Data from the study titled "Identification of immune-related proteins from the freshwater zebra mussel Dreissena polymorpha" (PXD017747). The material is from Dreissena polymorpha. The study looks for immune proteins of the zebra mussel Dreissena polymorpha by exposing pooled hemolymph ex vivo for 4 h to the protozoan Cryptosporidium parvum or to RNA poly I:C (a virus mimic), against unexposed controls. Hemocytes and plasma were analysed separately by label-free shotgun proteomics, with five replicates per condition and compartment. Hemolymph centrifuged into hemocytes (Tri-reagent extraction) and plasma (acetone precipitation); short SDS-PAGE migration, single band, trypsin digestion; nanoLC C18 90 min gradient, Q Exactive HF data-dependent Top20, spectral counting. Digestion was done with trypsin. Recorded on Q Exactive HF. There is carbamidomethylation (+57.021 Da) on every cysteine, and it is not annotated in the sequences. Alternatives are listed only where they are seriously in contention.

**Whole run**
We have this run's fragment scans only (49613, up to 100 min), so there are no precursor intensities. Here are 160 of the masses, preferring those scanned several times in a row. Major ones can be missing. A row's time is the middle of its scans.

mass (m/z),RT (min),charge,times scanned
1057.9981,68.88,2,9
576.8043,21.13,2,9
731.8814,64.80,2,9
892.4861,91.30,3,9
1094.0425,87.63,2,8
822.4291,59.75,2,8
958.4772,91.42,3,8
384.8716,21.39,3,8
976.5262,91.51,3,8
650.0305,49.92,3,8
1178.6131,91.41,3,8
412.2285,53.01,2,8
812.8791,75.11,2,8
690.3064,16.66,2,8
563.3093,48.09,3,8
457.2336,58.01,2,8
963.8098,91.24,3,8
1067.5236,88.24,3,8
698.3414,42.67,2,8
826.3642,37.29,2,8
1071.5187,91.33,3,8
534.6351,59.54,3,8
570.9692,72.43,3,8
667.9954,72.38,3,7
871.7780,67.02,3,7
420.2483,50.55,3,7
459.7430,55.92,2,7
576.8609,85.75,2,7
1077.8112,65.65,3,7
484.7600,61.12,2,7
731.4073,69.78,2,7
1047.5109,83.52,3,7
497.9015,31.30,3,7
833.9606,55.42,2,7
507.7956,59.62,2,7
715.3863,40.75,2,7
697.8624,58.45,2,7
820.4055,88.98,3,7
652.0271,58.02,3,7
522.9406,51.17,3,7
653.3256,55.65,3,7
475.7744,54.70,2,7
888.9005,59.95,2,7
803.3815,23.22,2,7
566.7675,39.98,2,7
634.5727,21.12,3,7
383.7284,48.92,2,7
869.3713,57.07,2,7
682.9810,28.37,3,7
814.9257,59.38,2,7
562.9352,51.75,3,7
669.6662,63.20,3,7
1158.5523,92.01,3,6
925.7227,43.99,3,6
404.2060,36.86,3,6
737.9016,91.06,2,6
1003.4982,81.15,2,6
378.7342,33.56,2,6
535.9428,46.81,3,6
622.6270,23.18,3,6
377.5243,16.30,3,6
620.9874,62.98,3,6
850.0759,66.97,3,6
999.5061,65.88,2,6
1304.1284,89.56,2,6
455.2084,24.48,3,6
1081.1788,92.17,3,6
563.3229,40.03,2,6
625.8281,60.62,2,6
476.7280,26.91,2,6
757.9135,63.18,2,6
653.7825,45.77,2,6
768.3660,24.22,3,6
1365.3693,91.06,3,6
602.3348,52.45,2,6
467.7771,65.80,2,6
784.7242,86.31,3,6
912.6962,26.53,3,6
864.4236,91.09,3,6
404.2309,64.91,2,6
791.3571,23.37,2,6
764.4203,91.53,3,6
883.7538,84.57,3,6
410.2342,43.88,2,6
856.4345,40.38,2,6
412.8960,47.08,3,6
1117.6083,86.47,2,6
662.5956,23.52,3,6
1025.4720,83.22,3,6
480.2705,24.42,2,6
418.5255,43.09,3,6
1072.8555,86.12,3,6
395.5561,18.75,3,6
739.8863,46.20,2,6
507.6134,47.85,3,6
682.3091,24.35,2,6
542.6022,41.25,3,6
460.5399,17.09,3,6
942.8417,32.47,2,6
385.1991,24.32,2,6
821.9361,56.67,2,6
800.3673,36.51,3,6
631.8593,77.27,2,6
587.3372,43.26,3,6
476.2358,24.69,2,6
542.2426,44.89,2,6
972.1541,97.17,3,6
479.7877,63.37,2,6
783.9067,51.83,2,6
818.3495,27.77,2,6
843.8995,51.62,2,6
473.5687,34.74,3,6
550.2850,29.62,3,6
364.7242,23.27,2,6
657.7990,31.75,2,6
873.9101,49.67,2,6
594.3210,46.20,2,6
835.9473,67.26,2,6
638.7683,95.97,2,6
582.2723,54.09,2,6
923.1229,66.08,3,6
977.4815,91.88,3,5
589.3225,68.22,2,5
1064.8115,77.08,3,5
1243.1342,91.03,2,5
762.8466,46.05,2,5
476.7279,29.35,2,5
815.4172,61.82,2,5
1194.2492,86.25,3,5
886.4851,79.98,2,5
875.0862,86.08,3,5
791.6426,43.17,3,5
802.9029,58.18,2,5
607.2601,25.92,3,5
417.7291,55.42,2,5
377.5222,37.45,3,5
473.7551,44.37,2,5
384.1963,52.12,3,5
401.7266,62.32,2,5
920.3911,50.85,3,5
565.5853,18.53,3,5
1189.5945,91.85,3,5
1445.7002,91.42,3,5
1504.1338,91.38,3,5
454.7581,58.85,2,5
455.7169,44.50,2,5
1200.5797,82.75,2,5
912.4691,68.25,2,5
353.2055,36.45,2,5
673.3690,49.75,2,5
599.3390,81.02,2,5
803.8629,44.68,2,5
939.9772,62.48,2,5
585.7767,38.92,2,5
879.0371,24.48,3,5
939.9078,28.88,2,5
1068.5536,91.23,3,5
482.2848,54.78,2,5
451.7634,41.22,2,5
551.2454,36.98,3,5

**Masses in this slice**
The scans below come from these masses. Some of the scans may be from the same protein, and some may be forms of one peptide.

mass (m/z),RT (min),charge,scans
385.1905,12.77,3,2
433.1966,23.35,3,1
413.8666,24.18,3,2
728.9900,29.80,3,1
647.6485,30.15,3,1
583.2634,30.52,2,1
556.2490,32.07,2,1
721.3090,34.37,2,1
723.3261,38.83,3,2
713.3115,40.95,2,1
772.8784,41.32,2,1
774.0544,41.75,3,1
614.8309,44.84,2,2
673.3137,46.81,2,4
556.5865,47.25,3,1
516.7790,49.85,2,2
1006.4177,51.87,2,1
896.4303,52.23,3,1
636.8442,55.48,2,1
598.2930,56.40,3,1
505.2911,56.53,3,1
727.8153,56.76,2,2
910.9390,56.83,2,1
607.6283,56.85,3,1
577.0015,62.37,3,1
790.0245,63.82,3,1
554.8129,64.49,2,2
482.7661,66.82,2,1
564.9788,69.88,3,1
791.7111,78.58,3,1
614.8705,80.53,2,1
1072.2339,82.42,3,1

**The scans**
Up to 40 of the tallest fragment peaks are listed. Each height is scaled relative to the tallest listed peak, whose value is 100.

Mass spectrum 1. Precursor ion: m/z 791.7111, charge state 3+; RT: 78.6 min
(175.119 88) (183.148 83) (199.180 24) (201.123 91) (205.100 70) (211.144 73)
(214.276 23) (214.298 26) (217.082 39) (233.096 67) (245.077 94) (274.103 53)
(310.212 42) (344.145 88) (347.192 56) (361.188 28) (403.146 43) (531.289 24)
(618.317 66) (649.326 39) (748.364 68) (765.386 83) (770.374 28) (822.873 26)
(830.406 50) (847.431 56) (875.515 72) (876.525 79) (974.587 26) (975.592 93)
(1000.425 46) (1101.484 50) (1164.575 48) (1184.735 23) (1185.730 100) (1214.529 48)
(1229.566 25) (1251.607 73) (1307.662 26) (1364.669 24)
Hits:
  SADEVLLSSQKDVDDFFEAEK with an M+1 precursor: 90%
From: Sorting nexin/Vps5-like C-terminal domain-containing protein (DPMN_098889, A0A9D4R6S2)
Fragment ions: b3+ = 274.103; y3+ = 347.192; b4+ = 403.146; y6+ = 770.374; y14++ = 822.873; y8+ = 1000.425; y10+ = 1214.529

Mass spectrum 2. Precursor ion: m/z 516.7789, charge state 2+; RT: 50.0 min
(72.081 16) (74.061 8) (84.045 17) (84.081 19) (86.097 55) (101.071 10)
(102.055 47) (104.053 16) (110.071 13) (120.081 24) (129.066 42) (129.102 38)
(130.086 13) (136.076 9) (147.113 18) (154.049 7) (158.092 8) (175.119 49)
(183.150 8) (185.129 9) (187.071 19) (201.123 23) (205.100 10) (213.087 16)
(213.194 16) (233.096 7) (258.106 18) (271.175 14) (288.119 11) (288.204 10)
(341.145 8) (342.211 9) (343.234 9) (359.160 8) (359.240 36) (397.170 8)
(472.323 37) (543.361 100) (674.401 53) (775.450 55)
Hits:
  AGETMAIAIR: 99%
From: Alpha-2-macroglobulin bait region domain-containing protein (DPMN_036569, A0A9D4MBR8)
Fragment ions: imm(T) = 74.061; imm(E-H2O) = 84.045; imm(L/I) = 86.097; a2+ = 101.071; imm(E) = 102.055; imm(M) = 104.053; b2+ = 129.066; y1-NH3+ = 158.092; y1+ = 175.119; int AI = 185.129; int GE = 187.071; int TM-CO = 205.100; int TM = 233.096; b3+ = 258.106; y2-NH3+ = 271.175; int GET = 288.119; y2+ = 288.204; b4-H2O+ = 341.145; y3-NH3+ = 342.211; b4+ = 359.160; y3+ = 359.240; y4+ = 472.323; y5+ = 543.361; y6+ = 674.401; y7+ = 775.450

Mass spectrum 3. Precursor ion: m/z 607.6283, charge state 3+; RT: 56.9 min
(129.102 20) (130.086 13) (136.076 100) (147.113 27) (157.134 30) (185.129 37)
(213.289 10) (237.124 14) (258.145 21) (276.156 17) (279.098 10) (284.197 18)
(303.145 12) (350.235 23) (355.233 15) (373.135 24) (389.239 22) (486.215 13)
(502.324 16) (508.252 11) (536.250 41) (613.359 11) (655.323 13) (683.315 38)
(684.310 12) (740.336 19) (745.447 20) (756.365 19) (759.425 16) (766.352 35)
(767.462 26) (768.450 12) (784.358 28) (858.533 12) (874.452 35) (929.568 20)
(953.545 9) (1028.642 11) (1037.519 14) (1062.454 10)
Hits:
  YRSEFTYDEQLLEK: 99%
From: C-type lectin domain-containing protein (DPMN_142366, A0A9D4GEB7)
Fragment ions: y1-H2O+ = 129.102; y1-NH3+ = 130.086; imm(Y) = 136.076; y1+ = 147.113; y2-H2O+ = 258.145; y2+ = 276.156; int YD = 279.098; b2-NH3+ = 303.145; int QLL = 355.233; int DEQ = 373.135; y3+ = 389.239; y4+ = 502.324; a4+ = 508.252; b4+ = 536.250; y5-NH3+ = 613.359; a5+ = 655.323; b5+ = 683.315; a6+ = 756.365; y6+ = 759.425; b6-H2O+ = 766.352; b6+ = 784.358; y7+ = 874.452; y8+ = 1037.519; b8+ = 1062.454

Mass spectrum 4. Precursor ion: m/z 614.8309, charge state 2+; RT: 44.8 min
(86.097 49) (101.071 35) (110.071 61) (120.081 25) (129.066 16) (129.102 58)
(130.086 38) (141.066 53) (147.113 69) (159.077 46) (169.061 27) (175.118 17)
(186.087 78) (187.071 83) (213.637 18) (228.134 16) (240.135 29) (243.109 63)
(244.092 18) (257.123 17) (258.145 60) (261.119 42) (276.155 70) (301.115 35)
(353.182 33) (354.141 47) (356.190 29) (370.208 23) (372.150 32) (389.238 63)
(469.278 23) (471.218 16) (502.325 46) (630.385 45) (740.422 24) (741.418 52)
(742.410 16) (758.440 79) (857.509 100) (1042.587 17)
Hits:
  ADGQVQQLIEK: 99%
From: a variant or close relative of C-type lectin domain-containing protein (DPMN_142366, A0A9D4GEB7)
Fragment ions: imm(L/I) = 86.097; imm(Q) = 101.071; y1-H2O+ = 129.102; y1-NH3+ = 130.086; y1+ = 147.113; a2+ = 159.077; b2-H2O+ = 169.061; int GQ = 186.087; b2+ = 187.071; int QV = 228.134; b3+ = 244.092; int QQ = 257.123; y2-H2O+ = 258.145; y2+ = 276.155; int DGQ = 301.115; b4-H2O+ = 354.141; int QVQ = 356.190; int QQL = 370.208; b4+ = 372.150; y3+ = 389.238; int VQQL = 469.278; b5+ = 471.218; y4+ = 502.325; y5+ = 630.385; y6-H2O+ = 740.422; y6-NH3+ = 741.418; y6+ = 758.440; y7+ = 857.509; y9+ = 1042.587

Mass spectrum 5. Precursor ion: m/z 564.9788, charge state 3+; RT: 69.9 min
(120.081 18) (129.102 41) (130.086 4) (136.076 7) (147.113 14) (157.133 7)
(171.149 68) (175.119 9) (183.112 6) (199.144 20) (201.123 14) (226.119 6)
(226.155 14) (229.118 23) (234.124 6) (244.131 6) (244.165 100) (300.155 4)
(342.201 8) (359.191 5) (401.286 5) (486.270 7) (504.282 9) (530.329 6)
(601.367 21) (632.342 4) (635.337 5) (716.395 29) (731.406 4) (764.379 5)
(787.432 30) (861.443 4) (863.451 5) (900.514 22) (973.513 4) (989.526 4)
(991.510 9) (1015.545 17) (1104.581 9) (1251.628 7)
Hits:
  VVFDKLQVELYDPK: 99%
From: Alpha-2-macroglobulin bait region domain-containing protein (DPMN_036569, A0A9D4MBR8)
Fragment ions: imm(F) = 120.081; y1-H2O+ = 129.102; y1-NH3+ = 130.086; imm(Y) = 136.076; y1+ = 147.113; a2+ = 171.149; b2+ = 199.144; y2-H2O+ = 226.155; int DK = 244.131; y2+ = 244.165; y3+ = 359.191; int FDKL = 504.282; y5+ = 635.337; y6+ = 764.379; y7+ = 863.451; y8+ = 991.510; y9+ = 1104.581
Further peaks fit a co-eluting peptide: IDLADAEIIR/2 at m/z 564.82, with y1+ = 175.119; b2+ = 229.118; b3+ = 342.201; y3+ = 401.286; y4+ = 530.329; y5+ = 601.367; y6+ = 716.395; y7+ = 787.432; y8+ = 900.514; y9+ = 1015.545

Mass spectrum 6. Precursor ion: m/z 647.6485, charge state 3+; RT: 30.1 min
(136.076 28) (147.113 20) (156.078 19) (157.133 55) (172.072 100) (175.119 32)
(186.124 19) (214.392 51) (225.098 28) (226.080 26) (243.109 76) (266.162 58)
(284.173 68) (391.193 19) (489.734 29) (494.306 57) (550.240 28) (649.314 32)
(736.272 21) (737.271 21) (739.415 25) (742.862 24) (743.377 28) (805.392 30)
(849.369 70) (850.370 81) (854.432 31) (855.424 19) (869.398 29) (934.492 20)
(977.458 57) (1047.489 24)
Hits:
  NGANVNCLDKDGSTPLHK with an M+1 precursor: 90%
From: Tyrosine-protein kinase (DPMN_064940, A0A9D4CD60)
Fragment ions: y1+ = 147.113; b2+ = 172.072; b3-H2O+ = 225.098; b3-NH3+ = 226.080; b3+ = 243.109; y2-H2O+ = 266.162; y2+ = 284.173; y4+ = 494.306; y7+ = 739.415; y13++ = 742.862; y8+ = 854.432

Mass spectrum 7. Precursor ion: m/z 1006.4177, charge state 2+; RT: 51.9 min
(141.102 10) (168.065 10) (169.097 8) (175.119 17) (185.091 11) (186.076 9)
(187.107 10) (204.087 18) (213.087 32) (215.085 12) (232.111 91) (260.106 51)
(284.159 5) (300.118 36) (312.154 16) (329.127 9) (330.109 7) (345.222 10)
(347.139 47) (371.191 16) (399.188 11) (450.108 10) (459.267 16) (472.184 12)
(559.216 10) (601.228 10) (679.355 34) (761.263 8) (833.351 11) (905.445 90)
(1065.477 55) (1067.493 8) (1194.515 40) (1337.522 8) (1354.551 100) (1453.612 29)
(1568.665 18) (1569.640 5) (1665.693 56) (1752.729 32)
Hits:
  CVSPDVCECPEGYNGLR: 99%
From: Uncharacterized protein (DPMN_153821, A0A9D4FQL9)
Fragment ions: int VS-H2O = 169.097; y1+ = 175.119; int SP = 185.091; int VS = 187.107; int PD = 213.087; a2+ = 232.111; b2+ = 260.106; int VSP = 284.159; int SPD = 300.118; int PDV = 312.154; b3-H2O+ = 329.127; y3+ = 345.222; b3+ = 347.139; int VSPD = 399.188; int CEC = 450.108; y4+ = 459.267; int PDVC = 472.184; b5+ = 559.216; int PDVCE = 601.228; y6+ = 679.355; int PDVCEC = 761.263; y14++ = 833.351; y8+ = 905.445; y9+ = 1065.477; y10+ = 1194.515; y11-NH3+ = 1337.522; y11+ = 1354.551; y12+ = 1453.612; y14+ = 1665.693; y15+ = 1752.729

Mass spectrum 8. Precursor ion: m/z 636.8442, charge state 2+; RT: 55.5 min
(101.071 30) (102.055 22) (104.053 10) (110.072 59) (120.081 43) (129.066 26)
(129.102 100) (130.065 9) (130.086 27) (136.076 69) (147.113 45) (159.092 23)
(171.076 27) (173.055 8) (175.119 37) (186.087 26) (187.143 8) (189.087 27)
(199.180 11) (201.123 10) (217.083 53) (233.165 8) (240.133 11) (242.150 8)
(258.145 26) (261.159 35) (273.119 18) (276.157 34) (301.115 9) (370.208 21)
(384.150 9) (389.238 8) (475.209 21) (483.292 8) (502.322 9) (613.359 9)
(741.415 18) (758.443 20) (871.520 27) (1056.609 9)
Hits:
  TDGQLQQLIEK: 50%
  TDGQLQQLLEK: 50%
From: a variant or close relative of C-type lectin domain-containing protein (DPMN_142366, A0A9D4GEB7)
Fragment ions, taking the likeliest candidate: imm(Q) = 101.071; imm(E) = 102.055; y1-H2O+ = 129.102; y1-NH3+ = 130.086; y1+ = 147.113; a2+ = 189.087; b2+ = 217.083; y2-H2O+ = 258.145; y2+ = 276.157; int DGQ = 301.115; int QLQ = 370.208; b4-H2O+ = 384.150; y3+ = 389.238; int LQQL = 483.292; y4+ = 502.322; y5-NH3+ = 613.359; y6-NH3+ = 741.415; y6+ = 758.443; y7+ = 871.520; y9+ = 1056.609

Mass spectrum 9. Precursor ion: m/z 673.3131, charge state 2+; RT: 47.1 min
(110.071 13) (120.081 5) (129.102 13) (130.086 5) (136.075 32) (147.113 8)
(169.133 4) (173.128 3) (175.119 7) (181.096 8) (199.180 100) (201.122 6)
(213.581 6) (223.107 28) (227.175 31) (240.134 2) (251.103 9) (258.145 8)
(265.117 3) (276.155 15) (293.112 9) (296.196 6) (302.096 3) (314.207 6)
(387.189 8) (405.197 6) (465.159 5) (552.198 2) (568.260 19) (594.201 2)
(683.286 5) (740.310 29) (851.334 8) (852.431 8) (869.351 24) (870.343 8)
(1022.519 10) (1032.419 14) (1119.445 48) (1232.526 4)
Hits:
  LLSYEGDYEEK: 99%
From: Alpha-2-macroglobulin bait region domain-containing protein (DPMN_036569, A0A9D4MBR8)
Fragment ions: y1-H2O+ = 129.102; y1-NH3+ = 130.086; imm(Y) = 136.075; y1+ = 147.113; int LS-CO = 173.128; a2+ = 199.180; int LS = 201.122; int SY-CO = 223.107; b2+ = 227.175; int SY = 251.103; y2-H2O+ = 258.145; int YE-CO = 265.117; y2+ = 276.155; int YE = 293.112; b3-H2O+ = 296.196; int EGD = 302.096; b3+ = 314.207; y3-H2O+ = 387.189; y3+ = 405.197; int YEGD = 465.159; y4+ = 568.260; y5+ = 683.286; y6+ = 740.310; y7-H2O+ = 851.334; y7+ = 869.351; y8+ = 1032.419; y9+ = 1119.445; y10+ = 1232.526

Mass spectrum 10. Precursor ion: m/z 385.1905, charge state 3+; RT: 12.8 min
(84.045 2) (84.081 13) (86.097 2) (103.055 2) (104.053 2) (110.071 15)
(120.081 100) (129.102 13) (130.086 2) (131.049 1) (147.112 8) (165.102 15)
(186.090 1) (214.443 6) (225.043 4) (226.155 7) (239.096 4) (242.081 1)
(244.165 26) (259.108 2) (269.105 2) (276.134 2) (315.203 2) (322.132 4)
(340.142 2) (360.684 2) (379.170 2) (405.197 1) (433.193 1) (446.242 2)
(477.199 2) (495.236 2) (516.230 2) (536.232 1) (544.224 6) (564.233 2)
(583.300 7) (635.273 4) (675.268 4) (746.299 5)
Hits:
  FQASHHMAPK: 99%
From: Alpha-2-macroglobulin bait region domain-containing protein (DPMN_036569, A0A9D4MBR8)
Fragment ions: imm(Q-NH3) = 84.045; imm(K-NH3) = 84.081; imm(M) = 104.053; imm(H) = 110.071; imm(F) = 120.081; y1-H2O+ = 129.102; y1-NH3+ = 130.086; y1+ = 147.112; y2-H2O+ = 226.155; y2+ = 244.165; b2-NH3+ = 259.108; int HM = 269.105; b2+ = 276.134; y3+ = 315.203; int HMA = 340.142; y6++ = 360.684; int ASHH = 433.193; y4+ = 446.242; int HHMA = 477.199; y9-NH3++ = 495.236; y5+ = 583.300

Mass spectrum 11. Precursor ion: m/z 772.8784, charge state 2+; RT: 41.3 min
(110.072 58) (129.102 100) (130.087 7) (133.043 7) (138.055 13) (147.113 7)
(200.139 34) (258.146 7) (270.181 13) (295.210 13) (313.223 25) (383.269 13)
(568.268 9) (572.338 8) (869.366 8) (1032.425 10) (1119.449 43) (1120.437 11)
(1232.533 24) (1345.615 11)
Compared with scan 9, this peptide measures about 199.13 Da heavier. Recurring here: scan 9's y1+, y4+, y8+, y9+ and y10+.
Hits:
  AKLLSYEGDYEEK: 99%
From: Alpha-2-macroglobulin bait region domain-containing protein (DPMN_036569, A0A9D4MBR8)
Fragment ions: y1-H2O+ = 129.102; y1-NH3+ = 130.087; y1+ = 147.113; b2+ = 200.139; y2-H2O+ = 258.146; b3-H2O+ = 295.210; b3+ = 313.223; y4+ = 568.268; y8+ = 1032.425; y9+ = 1119.449; y10+ = 1232.533; y11+ = 1345.615

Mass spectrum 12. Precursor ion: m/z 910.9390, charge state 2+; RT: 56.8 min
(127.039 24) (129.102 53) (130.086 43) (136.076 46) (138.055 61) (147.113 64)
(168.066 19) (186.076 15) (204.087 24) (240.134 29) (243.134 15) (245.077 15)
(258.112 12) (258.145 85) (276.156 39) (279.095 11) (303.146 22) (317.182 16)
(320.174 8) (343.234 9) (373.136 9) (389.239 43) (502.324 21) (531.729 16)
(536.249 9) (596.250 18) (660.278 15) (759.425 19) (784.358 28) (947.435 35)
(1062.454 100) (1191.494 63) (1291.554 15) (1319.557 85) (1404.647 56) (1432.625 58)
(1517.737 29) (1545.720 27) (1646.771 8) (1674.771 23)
The same neutral mass as scan 3, at another charge and at about the same time. Recurring here: that scan's b4+, b6+, b8+, y1+, y2+, y3+, y4+ and y6+.
Hits:
  YRSEFTYDEQLLEK: 99%
From: C-type lectin domain-containing protein (DPMN_142366, A0A9D4GEB7)
Fragment ions: y1-H2O+ = 129.102; y1-NH3+ = 130.086; imm(Y) = 136.076; y1+ = 147.113; int LE = 243.134; int DE = 245.077; y2-H2O+ = 258.145; y2+ = 276.156; int YD = 279.095; b2-NH3+ = 303.146; b2+ = 320.174; int DEQ = 373.136; y3+ = 389.239; y4+ = 502.324; b8++ = 531.729; b4+ = 536.249; b9++ = 596.250; b10++ = 660.278; y6+ = 759.425; b6+ = 784.358; b7+ = 947.435; b8+ = 1062.454; b9+ = 1191.494; a10+ = 1291.554; b10+ = 1319.557; a11+ = 1404.647; b11+ = 1432.625; a12+ = 1517.737; b12+ = 1545.720; a13+ = 1646.771; b13+ = 1674.771

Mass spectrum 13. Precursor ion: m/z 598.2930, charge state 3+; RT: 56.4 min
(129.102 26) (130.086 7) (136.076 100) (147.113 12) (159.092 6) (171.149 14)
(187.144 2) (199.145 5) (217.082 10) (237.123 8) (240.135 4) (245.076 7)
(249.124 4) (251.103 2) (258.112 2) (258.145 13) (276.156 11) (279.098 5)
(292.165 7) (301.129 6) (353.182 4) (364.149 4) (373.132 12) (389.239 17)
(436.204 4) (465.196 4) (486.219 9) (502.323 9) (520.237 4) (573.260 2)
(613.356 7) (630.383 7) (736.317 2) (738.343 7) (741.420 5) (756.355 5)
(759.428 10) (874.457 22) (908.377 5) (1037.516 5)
Hits:
  YKSEFTYDEQLLEK: 99%
From: a variant or close relative of C-type lectin domain-containing protein (DPMN_142366, A0A9D4GEB7)
Fragment ions: y1-H2O+ = 129.102; y1-NH3+ = 130.086; imm(Y) = 136.076; y1+ = 147.113; int SE = 217.082; int DE = 245.076; int FT = 249.124; int YD-CO = 251.103; y2-H2O+ = 258.145; y2+ = 276.156; int YD = 279.098; b2+ = 292.165; int SEF = 364.149; y3+ = 389.239; int SEFT = 465.196; int DEQL = 486.219; y4+ = 502.323; y5-NH3+ = 613.356; y5+ = 630.383; b6-H2O+ = 738.343; y6-H2O+ = 741.420; b6+ = 756.355; y6+ = 759.428; y7+ = 874.457; y8+ = 1037.516

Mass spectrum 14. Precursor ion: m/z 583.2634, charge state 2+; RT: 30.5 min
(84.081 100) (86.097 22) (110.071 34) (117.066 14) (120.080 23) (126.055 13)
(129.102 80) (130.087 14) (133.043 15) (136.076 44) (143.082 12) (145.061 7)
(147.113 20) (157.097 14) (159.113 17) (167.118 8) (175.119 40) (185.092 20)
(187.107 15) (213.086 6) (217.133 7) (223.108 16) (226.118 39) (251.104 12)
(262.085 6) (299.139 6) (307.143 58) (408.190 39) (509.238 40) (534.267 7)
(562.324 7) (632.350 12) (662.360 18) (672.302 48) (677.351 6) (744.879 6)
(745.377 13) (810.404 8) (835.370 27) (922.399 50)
Hits:
  GSVSYYTTCK: 99%
From: C-type lectin domain-containing protein (DPMN_142366, A0A9D4GEB7)
Fragment ions: imm(K-NH3) = 84.081; a2+ = 117.066; y1-H2O+ = 129.102; y1-NH3+ = 130.087; imm(C(cam)) = 133.043; imm(Y) = 136.076; b2+ = 145.061; y1+ = 147.113; int SV-CO = 159.113; int SV = 187.107; int SY-CO = 223.108; b3-H2O+ = 226.118; int SY = 251.104; int TC = 262.085; y2+ = 307.143; y3+ = 408.190; y4+ = 509.238; y5+ = 672.302; y6+ = 835.370; y7+ = 922.399

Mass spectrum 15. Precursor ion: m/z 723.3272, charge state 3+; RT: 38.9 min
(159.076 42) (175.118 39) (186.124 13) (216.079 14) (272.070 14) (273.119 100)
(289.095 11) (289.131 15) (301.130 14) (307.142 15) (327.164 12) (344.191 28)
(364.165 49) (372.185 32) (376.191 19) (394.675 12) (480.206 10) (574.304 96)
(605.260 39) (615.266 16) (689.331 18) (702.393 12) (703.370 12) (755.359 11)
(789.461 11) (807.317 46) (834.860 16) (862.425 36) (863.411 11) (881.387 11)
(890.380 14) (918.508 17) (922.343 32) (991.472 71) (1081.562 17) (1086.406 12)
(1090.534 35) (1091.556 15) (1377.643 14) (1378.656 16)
Hits:
  TGNVQCMGTEVECKPIGCK: 99%
From: Uncharacterized protein (DPMN_153821, A0A9D4FQL9)
Fragment ions: b2+ = 159.076; b3+ = 273.119; int QC = 289.095; y2-H2O+ = 289.131; y2+ = 307.142; a4+ = 344.191; y3+ = 364.165; b4+ = 372.185; y5+ = 574.304; y12++ = 689.331; y6+ = 702.393; y14++ = 834.860; y7+ = 862.425; y15-NH3++ = 890.380; y8+ = 991.472; y9+ = 1090.534; y12+ = 1377.643; y12+ 13C = 1378.656

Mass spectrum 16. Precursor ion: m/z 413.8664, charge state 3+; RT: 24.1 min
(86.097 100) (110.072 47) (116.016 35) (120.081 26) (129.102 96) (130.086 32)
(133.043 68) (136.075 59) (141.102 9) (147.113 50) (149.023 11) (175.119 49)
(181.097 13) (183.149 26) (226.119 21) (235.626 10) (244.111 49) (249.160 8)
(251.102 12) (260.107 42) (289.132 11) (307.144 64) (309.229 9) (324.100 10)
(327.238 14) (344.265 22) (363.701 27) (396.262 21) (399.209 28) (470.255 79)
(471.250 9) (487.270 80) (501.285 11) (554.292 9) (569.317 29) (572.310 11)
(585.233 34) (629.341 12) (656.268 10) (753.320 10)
Hits:
  KVVCPADYCK: 99%
From: Uncharacterized protein (DPMN_153821, A0A9D4FQL9)
Fragment ions: y1-H2O+ = 129.102; y1-NH3+ = 130.086; imm(C(cam)) = 133.043; imm(Y) = 136.075; y1+ = 147.113; b4-NH3++ = 235.626; y2-H2O+ = 289.132; y2+ = 307.144; b3-H2O+ = 309.229; b3+ = 327.238; b4+ = 487.270; y4+ = 585.233; y5+ = 656.268; y6+ = 753.320

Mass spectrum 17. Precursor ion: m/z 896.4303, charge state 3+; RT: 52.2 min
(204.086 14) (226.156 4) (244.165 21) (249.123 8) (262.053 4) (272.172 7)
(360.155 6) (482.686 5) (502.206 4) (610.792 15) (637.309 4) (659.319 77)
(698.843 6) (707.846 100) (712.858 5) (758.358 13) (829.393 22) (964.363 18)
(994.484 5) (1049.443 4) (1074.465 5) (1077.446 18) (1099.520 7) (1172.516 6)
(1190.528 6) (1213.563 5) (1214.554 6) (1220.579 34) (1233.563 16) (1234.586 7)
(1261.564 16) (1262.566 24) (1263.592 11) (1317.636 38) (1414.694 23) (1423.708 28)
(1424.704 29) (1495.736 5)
Hits:
  RCEETCGALLAPINGNVASGNNNPR with an M+3 precursor: 65%
  RCEETCGALLAPIN[+0.9840]GNVASGNNNPR with an M+2 precursor: 20%
From: Uncharacterized protein (DPMN_153821, A0A9D4FQL9)
Fragment ions, taking the likeliest candidate: y2+ = 272.172; b8++ = 482.686; y7+ = 758.358; y8+ = 829.393; b8+ = 964.363; b9+ = 1077.446; y11+ = 1099.520; b10-H2O+ = 1172.516; b10+ = 1190.528; y12+ = 1213.563; b11+ = 1261.564; b11+ 13C = 1262.566; y14+ = 1423.708; y14+ 13C = 1424.704

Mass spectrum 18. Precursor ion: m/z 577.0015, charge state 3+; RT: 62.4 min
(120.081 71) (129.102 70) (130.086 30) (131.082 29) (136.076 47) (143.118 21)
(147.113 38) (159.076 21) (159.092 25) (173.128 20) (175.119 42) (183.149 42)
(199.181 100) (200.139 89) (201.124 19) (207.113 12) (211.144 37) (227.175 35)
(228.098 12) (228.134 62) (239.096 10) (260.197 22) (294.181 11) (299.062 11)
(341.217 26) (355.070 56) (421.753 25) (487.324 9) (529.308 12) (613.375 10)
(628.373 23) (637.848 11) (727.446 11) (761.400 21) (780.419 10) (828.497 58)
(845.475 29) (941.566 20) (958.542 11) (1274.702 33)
Hits:
  IINIGTSALDDKVQLK with an M+1 precursor: 99%
From: Angiotensin-converting enzyme (DPMN_080196, A0A9D3YV62)
Fragment ions: y1-H2O+ = 129.102; y1-NH3+ = 130.086; y1+ = 147.113; a2+ = 199.181; b2+ = 227.175; y2+ = 260.197; b3+ = 341.217; y4+ = 487.324; y12++ = 637.848; y7+ = 845.475; y8+ = 958.542; y12+ = 1274.702

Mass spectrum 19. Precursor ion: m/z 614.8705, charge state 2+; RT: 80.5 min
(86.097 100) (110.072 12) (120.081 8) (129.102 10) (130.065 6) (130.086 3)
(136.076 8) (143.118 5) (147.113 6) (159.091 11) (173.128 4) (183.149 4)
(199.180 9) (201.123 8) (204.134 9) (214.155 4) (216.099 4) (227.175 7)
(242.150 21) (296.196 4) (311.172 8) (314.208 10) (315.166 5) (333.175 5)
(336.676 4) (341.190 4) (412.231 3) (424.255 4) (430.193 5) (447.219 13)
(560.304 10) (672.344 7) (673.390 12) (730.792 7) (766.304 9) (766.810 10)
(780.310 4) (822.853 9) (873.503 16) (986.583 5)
Hits:
  AGIISILINEGK with an M+1 precursor: 99%
From: Tyrosine-protein kinase (DPMN_064940, A0A9D4CD60)
Fragment ions: imm(L/I) = 86.097; y1-H2O+ = 129.102; y1-NH3+ = 130.086; y1+ = 147.113; int IS-CO = 173.128; int II-CO = 199.180; int IS = 201.123; y2+ = 204.134; a3+ = 214.155; int II = 227.175; b3+ = 242.150; int IIS-H2O = 296.196; int IIS = 314.208; y3-H2O+ = 315.166; y3+ = 333.175; b5-H2O+ = 424.255; y4-NH3+ = 430.193; y4+ = 447.219; y5+ = 560.304; y6+ = 673.390; y8+ = 873.503; y9+ = 986.583

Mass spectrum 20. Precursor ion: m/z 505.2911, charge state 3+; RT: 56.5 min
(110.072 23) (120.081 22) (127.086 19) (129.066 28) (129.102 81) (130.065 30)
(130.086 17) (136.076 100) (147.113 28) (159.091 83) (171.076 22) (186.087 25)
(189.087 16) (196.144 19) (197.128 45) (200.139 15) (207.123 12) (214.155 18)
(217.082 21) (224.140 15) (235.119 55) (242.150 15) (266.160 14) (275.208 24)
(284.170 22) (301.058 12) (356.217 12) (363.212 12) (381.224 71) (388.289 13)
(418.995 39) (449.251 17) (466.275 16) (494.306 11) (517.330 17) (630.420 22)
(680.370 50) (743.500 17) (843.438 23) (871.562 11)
Hits:
  TDGQLQQLLEKIK: 90%
From: a variant or close relative of C-type lectin domain-containing protein (DPMN_142366, A0A9D4GEB7)
Fragment ions: y1-H2O+ = 129.102; y1-NH3+ = 130.086; y1+ = 147.113; a2+ = 189.087; b2+ = 217.082; y3+ = 388.289; y4+ = 517.330; y5+ = 630.420; y6+ = 743.500; y7+ = 871.562

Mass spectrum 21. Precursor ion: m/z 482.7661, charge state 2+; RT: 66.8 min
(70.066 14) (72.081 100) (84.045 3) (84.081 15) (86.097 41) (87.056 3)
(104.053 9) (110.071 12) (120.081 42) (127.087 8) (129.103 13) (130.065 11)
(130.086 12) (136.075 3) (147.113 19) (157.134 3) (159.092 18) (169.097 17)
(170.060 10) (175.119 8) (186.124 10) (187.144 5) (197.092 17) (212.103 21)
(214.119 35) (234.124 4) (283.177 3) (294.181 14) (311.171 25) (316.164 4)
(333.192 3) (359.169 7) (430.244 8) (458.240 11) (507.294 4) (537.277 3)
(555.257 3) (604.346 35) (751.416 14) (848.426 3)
Hits:
  VNFPNVFK: 99%
From: Peroxidase (DPMN_172076, A0A9D4E0B5)
Fragment ions: imm(P) = 70.066; imm(V) = 72.081; imm(K-NH3) = 84.081; imm(N) = 87.056; imm(F) = 120.081; y1-H2O+ = 129.103; y1-NH3+ = 130.086; y1+ = 147.113; a2+ = 186.124; b2-NH3+ = 197.092; int PN = 212.103; b2+ = 214.119; y2+ = 294.181; int PNV = 311.171; a3+ = 333.192; int NFP = 359.169; a4+ = 430.244; b4+ = 458.240; y4+ = 507.294; b5-NH3+ = 555.257; y5+ = 604.346; y6+ = 751.416; y7-NH3+ = 848.426

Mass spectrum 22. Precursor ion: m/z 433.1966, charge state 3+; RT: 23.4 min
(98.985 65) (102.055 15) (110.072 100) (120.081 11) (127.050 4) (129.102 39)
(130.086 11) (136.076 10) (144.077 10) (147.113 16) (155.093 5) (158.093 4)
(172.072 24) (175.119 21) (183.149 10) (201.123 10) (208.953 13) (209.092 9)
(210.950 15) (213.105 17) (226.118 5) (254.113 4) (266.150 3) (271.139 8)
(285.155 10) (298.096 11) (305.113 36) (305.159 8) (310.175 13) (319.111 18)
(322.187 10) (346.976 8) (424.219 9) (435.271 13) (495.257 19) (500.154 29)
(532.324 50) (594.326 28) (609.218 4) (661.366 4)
Hits:
  HCSDHEPLFR: 99%
From: Xaa-Pro dipeptidase (DPMN_175637, A0A9D4IG83)
Fragment ions: imm(E) = 102.055; imm(H) = 110.072; imm(F) = 120.081; y1-NH3+ = 158.093; y1+ = 175.119; b2+ = 298.096; y2-NH3+ = 305.159; b5++ = 319.111; y2+ = 322.187; y3+ = 435.271; b4+ = 500.154; y4+ = 532.324; y5+ = 661.366

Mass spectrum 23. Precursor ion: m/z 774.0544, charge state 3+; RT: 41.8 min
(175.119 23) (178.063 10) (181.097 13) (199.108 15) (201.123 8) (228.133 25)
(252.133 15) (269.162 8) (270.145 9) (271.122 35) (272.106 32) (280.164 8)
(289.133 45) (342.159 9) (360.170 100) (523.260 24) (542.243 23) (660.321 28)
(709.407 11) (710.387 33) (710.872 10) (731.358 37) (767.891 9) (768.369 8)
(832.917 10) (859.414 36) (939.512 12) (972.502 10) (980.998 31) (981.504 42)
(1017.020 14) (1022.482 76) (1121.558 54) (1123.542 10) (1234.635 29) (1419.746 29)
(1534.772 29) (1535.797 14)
Hits: unassigned

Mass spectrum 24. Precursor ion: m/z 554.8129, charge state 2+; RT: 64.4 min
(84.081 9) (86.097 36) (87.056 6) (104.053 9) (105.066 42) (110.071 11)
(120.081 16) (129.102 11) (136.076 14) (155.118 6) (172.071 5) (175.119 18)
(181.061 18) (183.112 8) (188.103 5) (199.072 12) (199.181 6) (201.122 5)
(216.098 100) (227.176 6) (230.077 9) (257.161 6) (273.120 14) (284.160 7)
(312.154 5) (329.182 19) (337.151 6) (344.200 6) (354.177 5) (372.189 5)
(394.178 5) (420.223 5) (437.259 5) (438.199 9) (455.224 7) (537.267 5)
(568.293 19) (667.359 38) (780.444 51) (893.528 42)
Hits:
  SQILVMYVR: 99%
From: Alpha-2-macroglobulin bait region domain-containing protein (DPMN_036569, A0A9D4MBR8)
Fragment ions: imm(L/I) = 86.097; imm(M) = 104.053; imm(Y) = 136.076; y1+ = 175.119; a2+ = 188.103; b2-NH3+ = 199.072; int IL-CO = 199.181; b2+ = 216.098; int IL = 227.176; y2-NH3+ = 257.161; b3-NH3+ = 312.154; b3+ = 329.182; int LVM = 344.200; int VMY = 394.178; y3-NH3+ = 420.223; y4+ = 568.293; y5+ = 667.359; y6+ = 780.444; y7+ = 893.528

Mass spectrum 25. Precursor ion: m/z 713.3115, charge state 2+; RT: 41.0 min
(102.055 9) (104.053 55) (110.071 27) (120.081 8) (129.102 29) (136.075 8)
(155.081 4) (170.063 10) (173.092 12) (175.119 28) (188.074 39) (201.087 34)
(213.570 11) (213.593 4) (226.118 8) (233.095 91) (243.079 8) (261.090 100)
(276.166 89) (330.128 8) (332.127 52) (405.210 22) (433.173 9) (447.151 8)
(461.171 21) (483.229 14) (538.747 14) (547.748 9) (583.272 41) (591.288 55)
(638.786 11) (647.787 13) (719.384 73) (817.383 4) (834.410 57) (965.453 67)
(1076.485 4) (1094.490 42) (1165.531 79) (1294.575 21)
Hits:
  MEAEMDKWETR: 99%
From: C-type lectin domain-containing protein (DPMN_142366, A0A9D4GEB7)
Fragment ions: imm(E) = 102.055; imm(M) = 104.053; int EA-CO = 173.092; y1+ = 175.119; int EA = 201.087; a2+ = 233.095; b2-H2O+ = 243.079; b2+ = 261.090; y2+ = 276.166; int EAE = 330.128; b3+ = 332.127; y3+ = 405.210; a4+ = 433.173; int AEMD = 447.151; b4+ = 461.171; y7++ = 483.229; y8-H2O++ = 538.747; y8++ = 547.748; y9++ = 583.272; y4+ = 591.288; y10-H2O++ = 638.786; y10++ = 647.787; y5+ = 719.384; y6-NH3+ = 817.383; y6+ = 834.410; y7+ = 965.453; y8-H2O+ = 1076.485; y8+ = 1094.490; y9+ = 1165.531; y10+ = 1294.575

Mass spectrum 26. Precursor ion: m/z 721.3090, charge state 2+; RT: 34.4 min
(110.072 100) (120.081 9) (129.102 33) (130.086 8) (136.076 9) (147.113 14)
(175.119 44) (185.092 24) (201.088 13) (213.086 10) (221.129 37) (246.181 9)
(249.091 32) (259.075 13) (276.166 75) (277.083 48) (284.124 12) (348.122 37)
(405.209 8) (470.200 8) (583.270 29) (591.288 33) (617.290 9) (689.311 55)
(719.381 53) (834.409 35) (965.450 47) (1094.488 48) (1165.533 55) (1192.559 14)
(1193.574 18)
Against scan 25, this peptide measures about 15.99 Da heavier. Recurring here: scan 25's y3+, y4+, y5+, y6+, y7+, y8+, y9+ and y9++. Moved by the same mass: scan 25's b2+ to 277.083, b3+ to 348.122.
Hits:
  M[+15.9949]EAEMDKWETR: 99%
From: C-type lectin domain-containing protein (DPMN_142366, A0A9D4GEB7)
Fragment ions: y1+ = 175.119; int EA = 201.088; b2-CH4SO+ = 213.086; a2+ = 249.091; b2-H2O+ = 259.075; y2+ = 276.166; b2+ = 277.083; b3-CH4SO+ = 284.124; b3+ = 348.122; y3+ = 405.209; y9++ = 583.270; y4+ = 591.288; precursor-CH4SO++ = 689.311; y5+ = 719.381; y6+ = 834.409; y7+ = 965.450; y8+ = 1094.488; y9+ = 1165.533

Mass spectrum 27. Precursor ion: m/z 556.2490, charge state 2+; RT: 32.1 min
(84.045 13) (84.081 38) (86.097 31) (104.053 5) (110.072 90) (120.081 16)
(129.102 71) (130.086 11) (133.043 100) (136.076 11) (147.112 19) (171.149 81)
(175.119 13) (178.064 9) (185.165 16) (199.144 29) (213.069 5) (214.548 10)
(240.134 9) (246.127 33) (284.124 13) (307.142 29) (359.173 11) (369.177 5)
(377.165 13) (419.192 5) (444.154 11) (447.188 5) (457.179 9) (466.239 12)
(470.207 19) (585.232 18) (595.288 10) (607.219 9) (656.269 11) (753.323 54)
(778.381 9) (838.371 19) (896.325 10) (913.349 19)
Against scan 16, this peptide measures about 128.09 Da lighter. Recurring here: scan 16's y1+, y2+, y4+, y5+ and y6+. Shifted by that mass: scan 16's b3+ to 199.144 (b2+ here), b4+ to 359.173 (b3+ here).
Hits:
  VVCPADYCK: 99%
From: Uncharacterized protein (DPMN_153821, A0A9D4FQL9)
Fragment ions: imm(K-NH3) = 84.081; y1-H2O+ = 129.102; y1-NH3+ = 130.086; imm(C(cam)) = 133.043; imm(Y) = 136.076; y1+ = 147.112; a2+ = 171.149; b2+ = 199.144; int PAD = 284.124; y2+ = 307.142; b3+ = 359.173; y6++ = 377.165; int CPAD = 444.154; int PADY = 447.188; y7++ = 457.179; y3+ = 470.207; y4+ = 585.232; int PADYC = 607.219; y5+ = 656.269; y6+ = 753.323; y7-NH3+ = 896.325; y7+ = 913.349

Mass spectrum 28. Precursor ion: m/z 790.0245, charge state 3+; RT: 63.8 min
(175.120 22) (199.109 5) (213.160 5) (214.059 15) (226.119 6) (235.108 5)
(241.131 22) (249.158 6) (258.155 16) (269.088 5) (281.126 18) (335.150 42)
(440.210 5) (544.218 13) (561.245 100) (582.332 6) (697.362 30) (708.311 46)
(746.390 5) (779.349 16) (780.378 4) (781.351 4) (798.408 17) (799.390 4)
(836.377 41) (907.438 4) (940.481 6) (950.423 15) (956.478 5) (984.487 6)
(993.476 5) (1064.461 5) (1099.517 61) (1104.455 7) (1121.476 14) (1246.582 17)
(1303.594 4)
Hits:
  TRPQVDTWDFGNNGAFPECR with an M+1 precursor: 99%
From: Uncharacterized protein (DPMN_153821, A0A9D4FQL9)
Fragment ions: y1+ = 175.120; int PQ = 226.119; b2-NH3+ = 241.131; b2+ = 258.155; y4++ = 281.126; y2+ = 335.150; int PQVD = 440.210; y4-NH3+ = 544.218; y4+ = 561.245; b5+ = 582.332; b6+ = 697.362; y5+ = 708.311; y6+ = 779.349; b7+ = 798.408; y7+ = 836.377; y8+ = 950.423; b8+ = 984.487; y9+ = 1064.461; b9+ = 1099.517; y10-NH3+ = 1104.455; y10+ = 1121.476; b10+ = 1246.582; b11+ = 1303.594

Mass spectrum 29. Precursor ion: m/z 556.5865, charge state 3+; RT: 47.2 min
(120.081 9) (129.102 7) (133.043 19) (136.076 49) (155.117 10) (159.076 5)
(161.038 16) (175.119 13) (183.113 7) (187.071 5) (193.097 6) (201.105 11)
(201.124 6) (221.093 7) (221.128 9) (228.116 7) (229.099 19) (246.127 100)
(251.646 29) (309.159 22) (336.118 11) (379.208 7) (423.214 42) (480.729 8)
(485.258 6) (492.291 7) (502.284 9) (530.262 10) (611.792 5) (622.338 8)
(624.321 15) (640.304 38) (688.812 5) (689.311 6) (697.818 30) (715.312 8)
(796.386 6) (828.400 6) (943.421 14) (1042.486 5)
Hits:
  CIDGYVDLDDNRGR: 99%
From: Uncharacterized protein (DPMN_153821, A0A9D4FQL9)
Fragment ions: a1+ = 133.043; imm(Y) = 136.076; y1+ = 175.119; int GY-CO = 193.097; int GY = 221.093; a2+ = 246.127; y4++ = 251.646; y5++ = 309.159; int DGY = 336.118; y7++ = 423.214; y8++ = 480.729; y4-NH3+ = 485.258; y4+ = 502.284; y9++ = 530.262; y10++ = 611.792; y11++ = 640.304; y12-H2O++ = 688.812; y12-NH3++ = 689.311; y12++ = 697.818; y6-NH3+ = 715.312; y7-NH3+ = 828.400; y8-NH3+ = 943.421; y9-NH3+ = 1042.486

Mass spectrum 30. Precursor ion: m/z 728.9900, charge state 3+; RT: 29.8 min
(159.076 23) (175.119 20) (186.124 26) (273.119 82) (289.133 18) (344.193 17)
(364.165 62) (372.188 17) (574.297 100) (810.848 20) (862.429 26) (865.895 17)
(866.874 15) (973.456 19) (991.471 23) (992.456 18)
Hits:
  TGNVQCM[+15.9949]GTEVECKPIGCK with an M+1 precursor: 90%
From: Uncharacterized protein (DPMN_153821, A0A9D4FQL9)
Fragment ions: b2+ = 159.076; b3+ = 273.119; y2-H2O+ = 289.133; a4+ = 344.193; y3+ = 364.165; b4+ = 372.188; y5+ = 574.297; y7+ = 862.429; y8-H2O+ = 973.456; y8+ = 991.471

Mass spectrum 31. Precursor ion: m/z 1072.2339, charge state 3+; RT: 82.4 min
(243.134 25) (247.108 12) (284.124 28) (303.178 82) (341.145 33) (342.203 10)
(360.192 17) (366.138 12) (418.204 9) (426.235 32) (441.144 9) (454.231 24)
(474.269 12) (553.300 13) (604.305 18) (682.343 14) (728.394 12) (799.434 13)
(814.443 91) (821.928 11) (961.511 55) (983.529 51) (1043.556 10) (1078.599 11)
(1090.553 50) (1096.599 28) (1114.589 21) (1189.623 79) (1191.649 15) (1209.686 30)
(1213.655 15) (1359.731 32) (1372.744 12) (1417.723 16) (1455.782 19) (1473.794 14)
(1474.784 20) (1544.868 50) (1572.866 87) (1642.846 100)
Hits:
  ELVATERPTVLYTVPADGIVEFPISVDQR: 99%
From: Alpha-2-macroglobulin bait region domain-containing protein (DPMN_036569, A0A9D4MBR8)
Fragment ions: b2+ = 243.134; int PAD = 284.124; y2+ = 303.178; int PADG = 341.145; b3+ = 342.203; y3+ = 418.204; int PADGI = 454.231; int PADGIV = 553.300; y5+ = 604.305; b13-H2O++ = 728.394; b7+ = 799.434; y7+ = 814.443; y15++ = 821.928; y8+ = 961.511; b10-H2O+ = 1078.599; y9+ = 1090.553; b10+ = 1096.599; y10+ = 1189.623; b11+ = 1209.686; y12+ = 1359.731; b12+ = 1372.744; b13-H2O+ = 1455.782; b13+ = 1473.794; a14+ = 1544.868; b14+ = 1572.866; y15+ = 1642.846

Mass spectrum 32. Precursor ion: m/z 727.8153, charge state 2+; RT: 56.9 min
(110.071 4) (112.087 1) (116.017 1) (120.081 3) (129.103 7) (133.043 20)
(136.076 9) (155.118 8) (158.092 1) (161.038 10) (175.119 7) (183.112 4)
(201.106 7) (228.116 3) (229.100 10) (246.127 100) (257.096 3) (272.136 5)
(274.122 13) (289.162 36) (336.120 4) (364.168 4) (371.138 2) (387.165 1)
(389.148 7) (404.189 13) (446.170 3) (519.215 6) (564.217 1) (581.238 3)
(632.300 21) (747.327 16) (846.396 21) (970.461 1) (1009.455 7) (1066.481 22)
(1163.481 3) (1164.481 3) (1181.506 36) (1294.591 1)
Hits:
  CIDGYVDLDDNR: 99%
From: Uncharacterized protein (DPMN_153821, A0A9D4FQL9)
Fragment ions: imm(R-NH3) = 112.087; a1+ = 133.043; imm(Y) = 136.076; y1-NH3+ = 158.092; y1+ = 175.119; a2+ = 246.127; y2-NH3+ = 272.136; b2+ = 274.122; y2+ = 289.162; int DGY = 336.120; b3-H2O+ = 371.138; y3-NH3+ = 387.165; b3+ = 389.148; y3+ = 404.189; b4+ = 446.170; y4+ = 519.215; y5+ = 632.300; y6+ = 747.327; y7+ = 846.396; y8+ = 1009.455; y9+ = 1066.481; y10-NH3+ = 1164.481; y10+ = 1181.506; y11+ = 1294.591

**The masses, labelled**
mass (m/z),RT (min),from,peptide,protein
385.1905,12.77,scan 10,FQASHHMAPK,Alpha-2-macroglobulin bait region domain-containing protein (A0A9D4MBR8)
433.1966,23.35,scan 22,HCSDHEPLFR,Xaa-Pro dipeptidase (A0A9D4IG83)
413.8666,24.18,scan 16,KVVCPADYCK,Uncharacterized protein (A0A9D4FQL9)
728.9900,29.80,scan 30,TGNVQCM[+15.9949]GTEVECKPIGCK with an M+1 precursor,Uncharacterized protein (A0A9D4FQL9)
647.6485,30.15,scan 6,NGANVNCLDKDGSTPLHK with an M+1 precursor,Tyrosine-protein kinase (A0A9D4CD60)
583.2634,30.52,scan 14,GSVSYYTTCK,C-type lectin domain-containing protein (A0A9D4GEB7)
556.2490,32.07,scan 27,VVCPADYCK,Uncharacterized protein (A0A9D4FQL9)
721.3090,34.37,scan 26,M[+15.9949]EAEMDKWETR,C-type lectin domain-containing protein (A0A9D4GEB7)
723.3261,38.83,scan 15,TGNVQCMGTEVECKPIGCK,Uncharacterized protein (A0A9D4FQL9)
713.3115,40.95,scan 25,MEAEMDKWETR,C-type lectin domain-containing protein (A0A9D4GEB7)
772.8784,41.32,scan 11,AKLLSYEGDYEEK,Alpha-2-macroglobulin bait region domain-containing protein (A0A9D4MBR8)
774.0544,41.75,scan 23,unknown,-
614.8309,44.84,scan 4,ADGQVQQLIEK,a variant or close relative of C-type lectin domain-containing protein (A0A9D4GEB7)
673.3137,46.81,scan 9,LLSYEGDYEEK,Alpha-2-macroglobulin bait region domain-containing protein (A0A9D4MBR8)
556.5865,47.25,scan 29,CIDGYVDLDDNRGR,Uncharacterized protein (A0A9D4FQL9)
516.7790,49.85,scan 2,AGETMAIAIR,Alpha-2-macroglobulin bait region domain-containing protein (A0A9D4MBR8)
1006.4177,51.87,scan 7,CVSPDVCECPEGYNGLR,Uncharacterized protein (A0A9D4FQL9)
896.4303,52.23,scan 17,RCEETCGALLAPINGNVASGNNNPR with an M+3 precursor (uncertain),Uncharacterized protein (A0A9D4FQL9)
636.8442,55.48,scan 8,TDGQLQQLIEK (I or L uncertain),a variant or close relative of C-type lectin domain-containing protein (A0A9D4GEB7)
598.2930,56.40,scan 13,YKSEFTYDEQLLEK,a variant or close relative of C-type lectin domain-containing protein (A0A9D4GEB7)
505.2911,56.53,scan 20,TDGQLQQLLEKIK,a variant or close relative of C-type lectin domain-containing protein (A0A9D4GEB7)
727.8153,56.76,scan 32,CIDGYVDLDDNR,Uncharacterized protein (A0A9D4FQL9)
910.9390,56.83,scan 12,YRSEFTYDEQLLEK,C-type lectin domain-containing protein (A0A9D4GEB7)
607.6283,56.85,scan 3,YRSEFTYDEQLLEK,C-type lectin domain-containing protein (A0A9D4GEB7)
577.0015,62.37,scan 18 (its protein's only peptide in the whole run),IINIGTSALDDKVQLK with an M+1 precursor,Angiotensin-converting enzyme (A0A9D3YV62) (rests on one peptide)
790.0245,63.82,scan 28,TRPQVDTWDFGNNGAFPECR with an M+1 precursor,Uncharacterized protein (A0A9D4FQL9)
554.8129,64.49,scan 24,SQILVMYVR,Alpha-2-macroglobulin bait region domain-containing protein (A0A9D4MBR8)
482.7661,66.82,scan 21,VNFPNVFK,Peroxidase (A0A9D4E0B5)
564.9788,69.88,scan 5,VVFDKLQVELYDPK,Alpha-2-macroglobulin bait region domain-containing protein (A0A9D4MBR8)
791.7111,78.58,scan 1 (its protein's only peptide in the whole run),SADEVLLSSQKDVDDFFEAEK with an M+1 precursor,Sorting nexin/Vps5-like C-terminal domain-containing protein (A0A9D4R6S2) (rests on one peptide)
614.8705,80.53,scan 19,AGIISILINEGK with an M+1 precursor,Tyrosine-protein kinase (A0A9D4CD60)
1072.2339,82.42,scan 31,ELVATERPTVLYTVPADGIVEFPISVDQR,Alpha-2-macroglobulin bait region domain-containing protein (A0A9D4MBR8)

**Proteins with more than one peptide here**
- Scans 2, 5, 9, 10, 11, 24 and 31: 7 peptides of Alpha-2-macroglobulin bait region domain-containing protein (DPMN_036569, A0A9D4MBR8). These scans cover residues 151-164, 204-216, 424-452, 493-502 and 537-555 of its 619 residues.
- Scans 3, 4, 8, 12, 13, 14, 20, 25 and 26: 7 peptides of C-type lectin domain-containing protein (DPMN_142366, A0A9D4GEB7) or of its close relatives.
- Scans 6 and 19: 2 peptides of Tyrosine-protein kinase (DPMN_064940, A0A9D4CD60). These scans cover residues 226-243 and 250-261 of its 916 residues.
- Scans 7, 15, 16, 17, 27, 28, 29, 30 and 32: 8 peptides of Uncharacterized protein (DPMN_153821, A0A9D4FQL9). These scans cover residues 219-232, 248-264, 439-457, 521-550 and 650-674 of its 873 residues.